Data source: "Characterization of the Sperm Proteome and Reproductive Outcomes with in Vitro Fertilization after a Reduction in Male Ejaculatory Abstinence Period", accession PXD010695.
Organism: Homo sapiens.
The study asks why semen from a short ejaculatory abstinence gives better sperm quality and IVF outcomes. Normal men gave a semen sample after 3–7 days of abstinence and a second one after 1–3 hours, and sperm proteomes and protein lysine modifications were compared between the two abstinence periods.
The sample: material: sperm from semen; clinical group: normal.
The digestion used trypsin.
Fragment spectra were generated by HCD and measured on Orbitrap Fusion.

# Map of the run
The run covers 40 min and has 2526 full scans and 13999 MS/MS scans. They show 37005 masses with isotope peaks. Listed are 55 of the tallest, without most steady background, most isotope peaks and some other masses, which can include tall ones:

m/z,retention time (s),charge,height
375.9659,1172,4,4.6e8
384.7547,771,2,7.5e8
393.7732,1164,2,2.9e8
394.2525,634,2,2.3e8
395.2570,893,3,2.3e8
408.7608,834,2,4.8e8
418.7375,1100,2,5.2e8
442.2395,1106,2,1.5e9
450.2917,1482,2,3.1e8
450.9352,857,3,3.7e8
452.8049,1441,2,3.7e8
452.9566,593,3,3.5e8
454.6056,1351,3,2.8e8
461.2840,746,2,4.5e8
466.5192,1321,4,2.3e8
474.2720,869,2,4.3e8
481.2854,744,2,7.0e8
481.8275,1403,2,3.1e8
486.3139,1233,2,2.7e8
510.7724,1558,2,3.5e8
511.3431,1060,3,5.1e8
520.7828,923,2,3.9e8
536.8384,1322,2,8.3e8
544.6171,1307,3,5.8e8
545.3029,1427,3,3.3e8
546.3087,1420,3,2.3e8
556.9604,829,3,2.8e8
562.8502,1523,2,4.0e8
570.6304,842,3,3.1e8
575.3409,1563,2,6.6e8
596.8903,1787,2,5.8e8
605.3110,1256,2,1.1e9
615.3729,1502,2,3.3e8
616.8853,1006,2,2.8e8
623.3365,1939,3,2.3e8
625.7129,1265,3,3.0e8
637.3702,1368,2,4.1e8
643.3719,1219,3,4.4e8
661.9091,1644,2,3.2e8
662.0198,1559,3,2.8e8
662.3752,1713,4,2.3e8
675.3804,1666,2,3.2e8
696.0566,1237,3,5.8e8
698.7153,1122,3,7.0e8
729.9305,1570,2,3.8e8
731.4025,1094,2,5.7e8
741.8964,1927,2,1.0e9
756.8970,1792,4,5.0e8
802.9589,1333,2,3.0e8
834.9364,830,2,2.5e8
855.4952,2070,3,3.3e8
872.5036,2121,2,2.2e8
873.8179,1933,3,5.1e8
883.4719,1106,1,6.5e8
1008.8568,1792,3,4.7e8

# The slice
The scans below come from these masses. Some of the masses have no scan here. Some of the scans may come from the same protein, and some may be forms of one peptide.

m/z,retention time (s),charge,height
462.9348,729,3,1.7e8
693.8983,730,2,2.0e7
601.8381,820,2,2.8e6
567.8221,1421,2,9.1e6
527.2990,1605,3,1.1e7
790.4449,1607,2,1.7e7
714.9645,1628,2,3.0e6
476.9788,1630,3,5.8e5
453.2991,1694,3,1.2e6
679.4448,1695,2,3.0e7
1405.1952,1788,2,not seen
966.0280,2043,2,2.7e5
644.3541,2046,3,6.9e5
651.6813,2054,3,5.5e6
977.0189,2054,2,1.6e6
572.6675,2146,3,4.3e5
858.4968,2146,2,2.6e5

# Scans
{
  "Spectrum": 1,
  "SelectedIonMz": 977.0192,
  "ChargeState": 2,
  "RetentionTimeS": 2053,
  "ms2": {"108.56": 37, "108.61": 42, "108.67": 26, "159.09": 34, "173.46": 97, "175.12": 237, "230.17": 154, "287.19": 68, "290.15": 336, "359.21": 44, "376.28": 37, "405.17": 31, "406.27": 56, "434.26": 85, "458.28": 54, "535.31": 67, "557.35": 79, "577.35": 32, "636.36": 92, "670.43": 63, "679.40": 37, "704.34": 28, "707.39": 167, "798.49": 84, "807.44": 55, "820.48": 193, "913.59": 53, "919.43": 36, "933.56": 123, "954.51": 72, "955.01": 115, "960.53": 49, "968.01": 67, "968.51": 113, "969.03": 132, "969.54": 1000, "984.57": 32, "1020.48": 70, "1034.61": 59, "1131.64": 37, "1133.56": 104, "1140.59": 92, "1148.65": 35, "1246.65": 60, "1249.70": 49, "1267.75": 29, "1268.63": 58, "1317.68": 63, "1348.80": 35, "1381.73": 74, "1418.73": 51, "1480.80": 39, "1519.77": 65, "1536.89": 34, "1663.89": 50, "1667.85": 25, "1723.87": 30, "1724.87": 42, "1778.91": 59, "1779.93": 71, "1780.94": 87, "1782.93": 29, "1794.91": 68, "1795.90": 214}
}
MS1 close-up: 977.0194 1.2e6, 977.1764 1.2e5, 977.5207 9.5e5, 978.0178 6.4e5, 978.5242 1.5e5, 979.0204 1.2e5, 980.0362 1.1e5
First choice: (tmt)-GFTTAILTNTWLDDR
Chance of being right: 0.99
Protein: Bifunctional epoxide hydrolase 2 (EPHX2, P34913)
Peak identities: 290.15 y2, 175.12 y1, 820.48 b6, 707.39 b5, 230.17 tag ion, 933.56 b7, 968.51 prec-NH3 2+, 1133.56 y9, 636.36 b4, 434.26 b2, 1020.48 y8, 287.19 b1, 968.01 prec-H2O 2+, 535.31 b3, 1519.77 y13, 1317.68 y11, 1246.65 y10, 1034.61 b8, 1778.91 b14, 406.27 a2, 1418.73 y12, 1663.89 b13, 1249.70 b10, 679.40 a5, 919.43 y7, 1148.65 b9, 159.09 imm. W, 405.17 y3, 704.34 y5

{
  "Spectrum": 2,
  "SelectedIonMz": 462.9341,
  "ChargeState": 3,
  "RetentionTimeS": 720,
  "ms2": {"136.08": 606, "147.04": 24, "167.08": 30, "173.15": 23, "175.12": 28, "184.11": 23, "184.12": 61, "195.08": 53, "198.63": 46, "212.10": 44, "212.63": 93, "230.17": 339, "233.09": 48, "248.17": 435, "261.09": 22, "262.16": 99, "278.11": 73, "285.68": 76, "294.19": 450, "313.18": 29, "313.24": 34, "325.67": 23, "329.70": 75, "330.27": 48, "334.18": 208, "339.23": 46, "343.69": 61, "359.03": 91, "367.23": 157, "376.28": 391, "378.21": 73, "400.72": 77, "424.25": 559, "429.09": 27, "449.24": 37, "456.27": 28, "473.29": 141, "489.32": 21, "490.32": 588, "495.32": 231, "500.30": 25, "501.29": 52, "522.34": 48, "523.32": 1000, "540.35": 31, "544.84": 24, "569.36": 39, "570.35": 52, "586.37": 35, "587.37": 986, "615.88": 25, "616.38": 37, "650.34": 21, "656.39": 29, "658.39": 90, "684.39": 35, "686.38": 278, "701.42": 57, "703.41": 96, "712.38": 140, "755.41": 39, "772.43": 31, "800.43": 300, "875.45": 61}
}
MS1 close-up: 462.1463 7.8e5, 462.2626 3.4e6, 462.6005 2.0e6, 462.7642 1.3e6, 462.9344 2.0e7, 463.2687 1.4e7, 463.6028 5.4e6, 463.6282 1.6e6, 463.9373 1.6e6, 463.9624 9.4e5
First choice: (tmt)-HGVYNPNK(tmt)
Chance of being right: 0.99
Protein: Malate dehydrogenase, mitochondrial (MDH2, P40926)
Peak identities: 523.32 b3, 587.37 y3, 136.08 imm. Y, 490.32 y2, 424.25 b2, 294.19 y3 2+, 376.28 y1, 230.17 tag ion, 800.43 b5, 686.38 b4, 495.32 a3, 367.23 b1, 473.29 y2-NH3, 262.16 b3 2+, 212.63 b2 2+, 658.39 a4, 400.72 b5 2+, 285.68 y3-NH3 2+, 278.11 int YN, 184.12 b1 2+, 343.69 b4 2+, 701.42 y4, 570.35 y3-NH3, 339.23 a1, 212.10 int NP, 569.36 y3-H2O, 449.24 b6 2+, 684.39 y4-NH3, 772.43 a5, 184.11 int NP-CO

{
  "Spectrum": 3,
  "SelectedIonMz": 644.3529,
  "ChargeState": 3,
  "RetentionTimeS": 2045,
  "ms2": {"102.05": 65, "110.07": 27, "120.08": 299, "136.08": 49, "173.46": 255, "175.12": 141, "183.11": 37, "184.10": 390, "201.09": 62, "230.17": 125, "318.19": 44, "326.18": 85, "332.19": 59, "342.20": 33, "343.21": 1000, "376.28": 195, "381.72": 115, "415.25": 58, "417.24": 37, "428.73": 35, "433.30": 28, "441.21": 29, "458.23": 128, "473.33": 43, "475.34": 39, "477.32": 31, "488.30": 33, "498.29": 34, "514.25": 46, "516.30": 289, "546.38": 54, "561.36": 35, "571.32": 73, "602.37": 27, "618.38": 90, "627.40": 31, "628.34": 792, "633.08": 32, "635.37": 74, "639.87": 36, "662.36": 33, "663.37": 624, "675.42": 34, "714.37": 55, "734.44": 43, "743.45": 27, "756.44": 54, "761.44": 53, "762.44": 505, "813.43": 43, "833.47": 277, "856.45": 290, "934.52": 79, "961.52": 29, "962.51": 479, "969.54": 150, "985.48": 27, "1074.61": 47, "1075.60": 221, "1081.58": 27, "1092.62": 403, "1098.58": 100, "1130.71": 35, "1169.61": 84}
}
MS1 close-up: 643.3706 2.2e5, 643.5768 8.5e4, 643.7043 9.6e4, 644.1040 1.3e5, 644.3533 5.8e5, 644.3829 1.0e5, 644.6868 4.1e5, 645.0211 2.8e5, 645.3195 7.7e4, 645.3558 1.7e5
First choice: (tmt)-ANTFVAELK(succ)GLDPAR
Chance of being right: 0.90
Protein: Malate dehydrogenase, mitochondrial (MDH2, P40926)
Peak identities: 343.21 y3, 628.34 y6, 663.37 b4, 762.44 b5, 962.51 b7, 120.08 imm. F, 856.45 y7, 516.30 b3, 833.47 b6, 1075.60 b8, 969.54 y8, 175.12 y1, 458.23 y4, 230.17 tag ion, 1098.58 y9, 326.18 y3-NH3, 1169.61 y10, 934.52 a7, 635.37 a4, 571.32 y5, 102.05 imm. E, 201.09 int AE, 415.25 b2, 514.25 int K(succ)GLD, 734.44 a5, 428.73 y7 2+, 498.29 b3-H2O, 342.20 int LK(succ), 488.30 a3, 441.21 y4-NH3

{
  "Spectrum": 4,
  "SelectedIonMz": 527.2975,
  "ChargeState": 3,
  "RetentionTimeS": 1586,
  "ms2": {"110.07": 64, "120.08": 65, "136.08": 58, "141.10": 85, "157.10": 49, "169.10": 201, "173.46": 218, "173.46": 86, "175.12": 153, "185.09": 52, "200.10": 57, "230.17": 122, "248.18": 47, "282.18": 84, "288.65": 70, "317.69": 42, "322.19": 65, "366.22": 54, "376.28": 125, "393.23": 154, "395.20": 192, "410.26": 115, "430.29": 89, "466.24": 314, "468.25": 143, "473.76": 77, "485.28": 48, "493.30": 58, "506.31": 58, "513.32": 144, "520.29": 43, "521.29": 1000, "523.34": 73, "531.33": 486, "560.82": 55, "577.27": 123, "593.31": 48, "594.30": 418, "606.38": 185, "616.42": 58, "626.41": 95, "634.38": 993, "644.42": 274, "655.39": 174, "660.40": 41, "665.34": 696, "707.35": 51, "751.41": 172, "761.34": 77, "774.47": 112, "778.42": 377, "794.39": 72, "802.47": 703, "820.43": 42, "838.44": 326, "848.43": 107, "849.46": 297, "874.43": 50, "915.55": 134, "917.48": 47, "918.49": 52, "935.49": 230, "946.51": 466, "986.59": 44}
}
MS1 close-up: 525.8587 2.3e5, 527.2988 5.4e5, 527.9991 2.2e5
First choice: (tmt)-YQIPALAQAGYR
Chance of being right: 0.99
Protein: Bifunctional epoxide hydrolase 2 (EPHX2, P34913)
Peak identities: 521.29 b2, 634.38 b3, 802.47 b5, 665.34 y6, 946.51 y9, 594.30 y5, 778.42 y7, 466.24 y4, 849.46 y8, 169.10 int PA, 395.20 y3, 606.38 a3, 393.23 b1, 175.12 y1, 915.55 b6, 577.27 y5-NH3, 230.17 tag ion, 774.47 a5, 141.10 int PA-CO, 282.18 int IPA, 473.76 y9 2+, 493.30 a2, 136.08 imm. Y, 200.10 int AQ, 986.59 b7

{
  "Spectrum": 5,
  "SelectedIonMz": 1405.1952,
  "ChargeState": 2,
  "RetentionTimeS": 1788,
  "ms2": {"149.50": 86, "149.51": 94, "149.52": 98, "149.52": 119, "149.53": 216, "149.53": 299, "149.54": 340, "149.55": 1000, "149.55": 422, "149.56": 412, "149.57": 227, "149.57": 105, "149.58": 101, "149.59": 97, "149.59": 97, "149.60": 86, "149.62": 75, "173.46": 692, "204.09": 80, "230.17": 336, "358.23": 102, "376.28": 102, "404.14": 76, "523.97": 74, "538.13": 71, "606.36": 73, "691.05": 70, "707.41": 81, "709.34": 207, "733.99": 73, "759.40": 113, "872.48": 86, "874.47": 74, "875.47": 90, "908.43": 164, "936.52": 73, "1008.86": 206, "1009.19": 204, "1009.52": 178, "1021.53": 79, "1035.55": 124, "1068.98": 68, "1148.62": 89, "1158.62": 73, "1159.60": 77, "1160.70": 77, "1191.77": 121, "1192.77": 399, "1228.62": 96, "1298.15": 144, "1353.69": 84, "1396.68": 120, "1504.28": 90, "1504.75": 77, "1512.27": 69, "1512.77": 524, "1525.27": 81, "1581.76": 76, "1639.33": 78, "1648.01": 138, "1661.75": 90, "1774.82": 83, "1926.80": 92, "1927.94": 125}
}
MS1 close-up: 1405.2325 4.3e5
First choice: (tmt)-QWNTLYLC(cam)GTDEYGTATETK(tmt)
Chance of being right: 0.90
Protein: Methionine--tRNA ligase, cytoplasmic (MARS1, P56192)
Peak identities: 230.17 tag ion, 1035.55 b6, 1396.68 prec-NH3 2+, 759.40 b4, 376.28 y1, 358.23 b1, 1228.62 y9, 1661.75 y13, 1148.62 b7, 872.48 b5, 1774.82 y14, 707.41 y4, 1581.76 b11, 606.36 y3, 936.52 y7

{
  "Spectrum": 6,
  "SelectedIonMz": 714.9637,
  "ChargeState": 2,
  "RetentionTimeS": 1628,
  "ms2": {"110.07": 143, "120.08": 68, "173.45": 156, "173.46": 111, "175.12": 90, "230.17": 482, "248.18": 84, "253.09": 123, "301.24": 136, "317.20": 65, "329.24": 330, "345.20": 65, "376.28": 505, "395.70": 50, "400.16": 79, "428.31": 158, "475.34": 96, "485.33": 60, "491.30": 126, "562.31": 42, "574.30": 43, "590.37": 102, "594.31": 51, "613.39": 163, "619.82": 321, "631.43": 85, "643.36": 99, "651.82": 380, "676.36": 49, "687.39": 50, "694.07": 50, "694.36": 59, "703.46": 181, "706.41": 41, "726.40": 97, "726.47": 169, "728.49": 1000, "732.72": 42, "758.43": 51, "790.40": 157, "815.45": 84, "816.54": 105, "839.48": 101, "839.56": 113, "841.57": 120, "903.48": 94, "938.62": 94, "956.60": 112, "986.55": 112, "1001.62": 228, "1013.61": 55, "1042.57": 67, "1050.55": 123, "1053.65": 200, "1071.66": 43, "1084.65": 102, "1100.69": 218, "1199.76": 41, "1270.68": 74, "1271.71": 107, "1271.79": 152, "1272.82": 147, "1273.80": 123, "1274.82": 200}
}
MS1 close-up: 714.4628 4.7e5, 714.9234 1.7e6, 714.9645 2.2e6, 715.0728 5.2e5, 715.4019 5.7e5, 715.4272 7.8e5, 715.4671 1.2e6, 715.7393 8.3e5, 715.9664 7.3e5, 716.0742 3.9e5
First choice: (tmt)-VVGQILVDK(tmt)
Chance of being right: 0.99
Protein: Spermatogenesis-associated protein 31E1 (SPATA31E1, Q6ZUB1)
Peak identities: 376.28 y1, 230.17 tag ion, 329.24 b1, 1001.62 y7, 1100.69 y8, 1053.65 b8, 703.46 y4, 726.47 b5, 613.39 b4, 428.31 b2, 301.24 a1, 491.30 y2, 839.56 b6, 816.54 y5, 590.37 y3, 938.62 b7, 485.33 b3

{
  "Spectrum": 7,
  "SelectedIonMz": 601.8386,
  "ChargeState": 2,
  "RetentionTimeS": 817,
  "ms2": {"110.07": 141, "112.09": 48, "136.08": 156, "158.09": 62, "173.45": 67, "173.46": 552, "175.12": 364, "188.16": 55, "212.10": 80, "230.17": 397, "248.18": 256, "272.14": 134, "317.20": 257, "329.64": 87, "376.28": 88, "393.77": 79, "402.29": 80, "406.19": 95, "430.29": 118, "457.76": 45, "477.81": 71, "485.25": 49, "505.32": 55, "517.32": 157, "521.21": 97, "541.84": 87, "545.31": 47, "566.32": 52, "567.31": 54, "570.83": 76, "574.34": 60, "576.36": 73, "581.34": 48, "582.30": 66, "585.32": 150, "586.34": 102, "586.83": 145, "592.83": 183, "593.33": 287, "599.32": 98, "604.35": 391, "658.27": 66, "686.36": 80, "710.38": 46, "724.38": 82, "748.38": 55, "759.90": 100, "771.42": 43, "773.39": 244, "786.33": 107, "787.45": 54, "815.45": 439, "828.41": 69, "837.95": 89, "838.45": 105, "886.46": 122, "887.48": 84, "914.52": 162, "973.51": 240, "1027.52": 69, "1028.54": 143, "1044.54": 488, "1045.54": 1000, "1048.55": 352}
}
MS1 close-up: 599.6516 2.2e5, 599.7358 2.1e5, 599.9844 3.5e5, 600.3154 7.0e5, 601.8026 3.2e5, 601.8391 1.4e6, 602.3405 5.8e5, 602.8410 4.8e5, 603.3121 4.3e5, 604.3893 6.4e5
First choice: (tmt)-SISSPNVNR
Chance of being right: 0.99
Protein: Kinesin-like protein KIF13B (KIF13B, Q9NQT8)
Peak identities: 815.45 b6, 230.17 tag ion, 604.35 b4, 175.12 y1, 593.33 prec-NH3 2+, 317.20 b1, 773.39 y7, 592.83 prec-H2O 2+, 914.52 b7, 517.32 b3, 1028.54 b8, 272.14 y2-NH3, 430.29 b2, 586.34 b4-H2O, 599.32 y5, 686.36 y6, 402.29 a2, 576.36 a4, 582.30 y5-NH3, 158.09 y1-NH3, 787.45 a6, 485.25 y4-NH3, 112.09 imm. R-NH3

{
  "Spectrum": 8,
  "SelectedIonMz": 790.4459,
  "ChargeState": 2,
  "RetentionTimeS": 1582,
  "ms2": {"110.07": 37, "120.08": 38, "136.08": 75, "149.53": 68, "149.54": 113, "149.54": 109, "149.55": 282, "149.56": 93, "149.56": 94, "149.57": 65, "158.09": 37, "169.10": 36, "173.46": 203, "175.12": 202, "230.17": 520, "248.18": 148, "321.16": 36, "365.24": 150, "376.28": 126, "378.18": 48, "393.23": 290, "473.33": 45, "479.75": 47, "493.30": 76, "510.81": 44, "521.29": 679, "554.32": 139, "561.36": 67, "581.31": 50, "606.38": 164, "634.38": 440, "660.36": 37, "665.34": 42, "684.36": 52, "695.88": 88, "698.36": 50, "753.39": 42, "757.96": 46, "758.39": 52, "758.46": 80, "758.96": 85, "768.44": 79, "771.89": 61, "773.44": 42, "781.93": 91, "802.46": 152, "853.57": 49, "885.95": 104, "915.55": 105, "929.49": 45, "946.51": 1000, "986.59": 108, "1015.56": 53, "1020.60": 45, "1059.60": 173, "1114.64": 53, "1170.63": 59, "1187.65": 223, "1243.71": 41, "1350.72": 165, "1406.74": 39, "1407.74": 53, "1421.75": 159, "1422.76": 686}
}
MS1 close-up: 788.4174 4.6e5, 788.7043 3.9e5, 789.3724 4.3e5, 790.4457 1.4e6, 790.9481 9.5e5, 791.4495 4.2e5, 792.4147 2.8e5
The same neutral mass as scan 4, at another charge and at about the same time. Recurring here: scan 4's b2, b3, b5, b6, b7, y1, y6 and y9.
First choice: (tmt)-YQIPALAQAGYR
Chance of being right: 0.99
Protein: Bifunctional epoxide hydrolase 2 (EPHX2, P34913)
Peak identities: 946.51 y9, 521.29 b2, 230.17 tag ion, 634.38 b3, 393.23 b1, 1187.65 y11, 175.12 y1, 1059.60 y10, 606.38 a3, 802.46 b5, 365.24 a1, 986.59 b7, 915.55 b6, 781.93 prec-NH3 2+, 493.30 a2, 136.08 imm. Y, 1170.63 y11-NH3, 1114.64 b8, 378.18 y3-NH3, 929.49 y9-NH3, 665.34 y6, 158.09 y1-NH3, 321.16 y2-NH3, 169.10 int PA

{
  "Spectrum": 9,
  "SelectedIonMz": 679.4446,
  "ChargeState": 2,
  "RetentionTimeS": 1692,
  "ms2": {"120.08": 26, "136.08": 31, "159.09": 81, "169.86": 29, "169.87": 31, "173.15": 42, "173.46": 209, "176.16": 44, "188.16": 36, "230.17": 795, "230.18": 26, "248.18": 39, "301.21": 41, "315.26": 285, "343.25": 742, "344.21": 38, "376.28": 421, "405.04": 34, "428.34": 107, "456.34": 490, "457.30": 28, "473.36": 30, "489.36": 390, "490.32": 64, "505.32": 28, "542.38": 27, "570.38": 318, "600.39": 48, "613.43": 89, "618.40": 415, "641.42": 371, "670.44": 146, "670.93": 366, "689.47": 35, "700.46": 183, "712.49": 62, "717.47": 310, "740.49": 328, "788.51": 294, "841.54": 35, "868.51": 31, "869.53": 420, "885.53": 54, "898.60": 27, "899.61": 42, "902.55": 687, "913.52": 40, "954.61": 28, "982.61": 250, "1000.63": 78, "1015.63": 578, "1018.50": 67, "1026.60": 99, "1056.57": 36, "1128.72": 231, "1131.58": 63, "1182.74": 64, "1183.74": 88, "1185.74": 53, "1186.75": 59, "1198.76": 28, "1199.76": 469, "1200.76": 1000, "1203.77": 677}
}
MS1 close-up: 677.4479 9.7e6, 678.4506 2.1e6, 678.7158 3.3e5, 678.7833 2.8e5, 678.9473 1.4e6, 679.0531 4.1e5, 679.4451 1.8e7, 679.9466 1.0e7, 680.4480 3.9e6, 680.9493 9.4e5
First choice: (tmt)-LINAVELK(tmt)
Chance of being right: 0.99
Protein: Methionine--tRNA ligase, cytoplasmic (MARS1, P56192)
Peak identities: 230.17 tag ion, 343.25 b1, 902.55 y6, 1015.63 y7, 456.34 b2, 376.28 y1, 869.53 b6, 618.40 y3, 489.36 y2, 641.42 b4, 670.93 prec-NH3 2+, 740.49 b5, 570.38 b3, 717.47 y4, 788.51 y5, 315.26 a1, 982.61 b7, 670.44 prec-H2O 2+, 428.34 a2, 613.43 a4, 712.49 a5, 885.53 y6-NH3, 600.39 y3-H2O, 542.38 a3

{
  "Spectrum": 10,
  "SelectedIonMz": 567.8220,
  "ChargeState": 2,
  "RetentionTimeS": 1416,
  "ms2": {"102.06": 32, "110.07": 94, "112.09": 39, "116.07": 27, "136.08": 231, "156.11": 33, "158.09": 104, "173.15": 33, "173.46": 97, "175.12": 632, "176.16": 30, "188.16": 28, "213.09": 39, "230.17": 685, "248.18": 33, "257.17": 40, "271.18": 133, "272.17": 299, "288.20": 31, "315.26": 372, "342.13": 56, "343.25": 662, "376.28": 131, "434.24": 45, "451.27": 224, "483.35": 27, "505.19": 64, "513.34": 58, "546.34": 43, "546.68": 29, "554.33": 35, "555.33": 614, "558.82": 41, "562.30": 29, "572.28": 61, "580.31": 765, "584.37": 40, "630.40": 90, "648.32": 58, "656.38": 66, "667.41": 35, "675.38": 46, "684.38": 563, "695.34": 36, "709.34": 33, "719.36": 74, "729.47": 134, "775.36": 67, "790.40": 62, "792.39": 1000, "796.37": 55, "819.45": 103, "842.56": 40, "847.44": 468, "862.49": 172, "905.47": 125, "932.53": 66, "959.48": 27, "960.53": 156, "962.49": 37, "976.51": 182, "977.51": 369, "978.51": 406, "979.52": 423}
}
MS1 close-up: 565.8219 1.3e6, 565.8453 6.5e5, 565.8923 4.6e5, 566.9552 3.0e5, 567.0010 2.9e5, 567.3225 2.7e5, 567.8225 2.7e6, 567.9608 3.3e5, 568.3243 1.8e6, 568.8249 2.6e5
First choice: (tmt)-LPDEYLR
Chance of being right: 0.99
Protein: EF-hand domain-containing family member B (EFHB, Q8N7U6)
Peak identities: 792.39 y6, 580.31 y4, 230.17 tag ion, 343.25 b1, 175.12 y1, 555.33 b3, 684.38 b4, 847.44 b5, 315.26 a1, 136.08 imm. Y, 451.27 y3, 960.53 b6, 271.18 y2-NH3, 158.09 y1-NH3, 819.45 a5, 775.36 y6-NH3, 656.38 a4, 932.53 a6, 505.19 int PDEY, 342.13 int PDE, 434.24 y3-NH3, 558.82 prec-H2O 2+, 112.09 imm. R-NH3, 213.09 int PD, 695.34 y5, 102.06 imm. E, 288.20 y2, 562.30 y4-H2O

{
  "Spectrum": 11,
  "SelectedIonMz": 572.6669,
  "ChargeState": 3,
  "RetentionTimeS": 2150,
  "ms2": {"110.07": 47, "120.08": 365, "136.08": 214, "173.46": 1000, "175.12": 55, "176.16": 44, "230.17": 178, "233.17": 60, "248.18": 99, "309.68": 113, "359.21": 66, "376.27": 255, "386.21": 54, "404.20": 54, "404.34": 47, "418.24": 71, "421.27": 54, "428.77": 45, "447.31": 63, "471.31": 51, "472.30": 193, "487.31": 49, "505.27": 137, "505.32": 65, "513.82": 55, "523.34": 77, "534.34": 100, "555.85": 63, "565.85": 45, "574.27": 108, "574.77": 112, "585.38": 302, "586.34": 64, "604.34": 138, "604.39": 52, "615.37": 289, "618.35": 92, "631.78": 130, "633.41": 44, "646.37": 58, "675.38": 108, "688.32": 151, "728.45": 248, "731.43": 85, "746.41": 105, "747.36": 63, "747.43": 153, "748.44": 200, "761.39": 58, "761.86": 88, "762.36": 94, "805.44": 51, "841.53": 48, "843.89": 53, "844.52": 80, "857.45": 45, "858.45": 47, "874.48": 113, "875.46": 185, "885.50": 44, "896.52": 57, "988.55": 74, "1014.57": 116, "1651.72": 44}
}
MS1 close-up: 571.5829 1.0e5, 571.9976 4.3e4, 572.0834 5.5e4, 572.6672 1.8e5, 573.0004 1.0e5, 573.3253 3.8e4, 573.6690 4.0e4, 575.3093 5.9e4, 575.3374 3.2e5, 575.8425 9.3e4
First choice: (tmt)-SLGQILEAAVSVGSR
Chance of being right: 0.99
Protein: Maestro heat-like repeat-containing protein family member 1 (MROH1, Q8NDA8)
Peak identities: 615.37 b4, 728.45 b5, 875.46 y9, 230.17 tag ion, 604.34 y6, 505.27 y5, 675.38 y7, 746.41 y8, 988.55 y10, 418.24 y4, 586.34 y6-H2O, 175.12 y1, 487.31 b3, 841.53 b6, 858.45 y9-H2O iso1, 857.45 y9-H2O

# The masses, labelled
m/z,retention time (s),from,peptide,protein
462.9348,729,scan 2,(tmt)-HGVYNPNK(tmt),MDH2
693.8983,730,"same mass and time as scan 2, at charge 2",(tmt)-HGVYNPNK(tmt),MDH2
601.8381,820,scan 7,(tmt)-SISSPNVNR,KIF13B
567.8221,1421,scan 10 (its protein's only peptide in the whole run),(tmt)-LPDEYLR,EFHB (rests on one peptide)
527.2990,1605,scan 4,(tmt)-YQIPALAQAGYR,EPHX2
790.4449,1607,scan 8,(tmt)-YQIPALAQAGYR,EPHX2
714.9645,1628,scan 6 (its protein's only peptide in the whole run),(tmt)-VVGQILVDK(tmt),SPATA31E1 (rests on one peptide)
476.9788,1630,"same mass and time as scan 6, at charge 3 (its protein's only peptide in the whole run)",(tmt)-VVGQILVDK(tmt),SPATA31E1 (rests on one peptide)
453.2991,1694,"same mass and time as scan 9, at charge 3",(tmt)-LINAVELK(tmt),MARS1
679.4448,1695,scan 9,(tmt)-LINAVELK(tmt),MARS1
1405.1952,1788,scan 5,(tmt)-QWNTLYLC(cam)GTDEYGTATETK(tmt),MARS1
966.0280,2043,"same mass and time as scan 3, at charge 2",(tmt)-ANTFVAELK(succ)GLDPAR,MDH2
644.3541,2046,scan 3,(tmt)-ANTFVAELK(succ)GLDPAR,MDH2
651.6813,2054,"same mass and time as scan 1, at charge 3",(tmt)-GFTTAILTNTWLDDR,EPHX2
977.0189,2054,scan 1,(tmt)-GFTTAILTNTWLDDR,EPHX2
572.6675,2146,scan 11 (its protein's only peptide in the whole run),(tmt)-SLGQILEAAVSVGSR,MROH1 (rests on one peptide)
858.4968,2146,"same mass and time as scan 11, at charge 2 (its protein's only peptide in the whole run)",(tmt)-SLGQILEAAVSVGSR,MROH1 (rests on one peptide)

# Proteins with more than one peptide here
- Scans 1, 4 and 8: 2 peptides of Bifunctional epoxide hydrolase 2 (EPHX2, P34913). These scans cover residues 116-130 and 276-287 of its 555 residues.
- Scans 2 and 3: 2 peptides of Malate dehydrogenase, mitochondrial (MDH2, P40926). These scans cover residues 158-165 and 177-191 of its 338 residues.
- Scans 5 and 9: 2 peptides of Methionine--tRNA ligase, cytoplasmic (MARS1, P56192). These scans cover residues 302-321 and 424-431 of its 900 residues.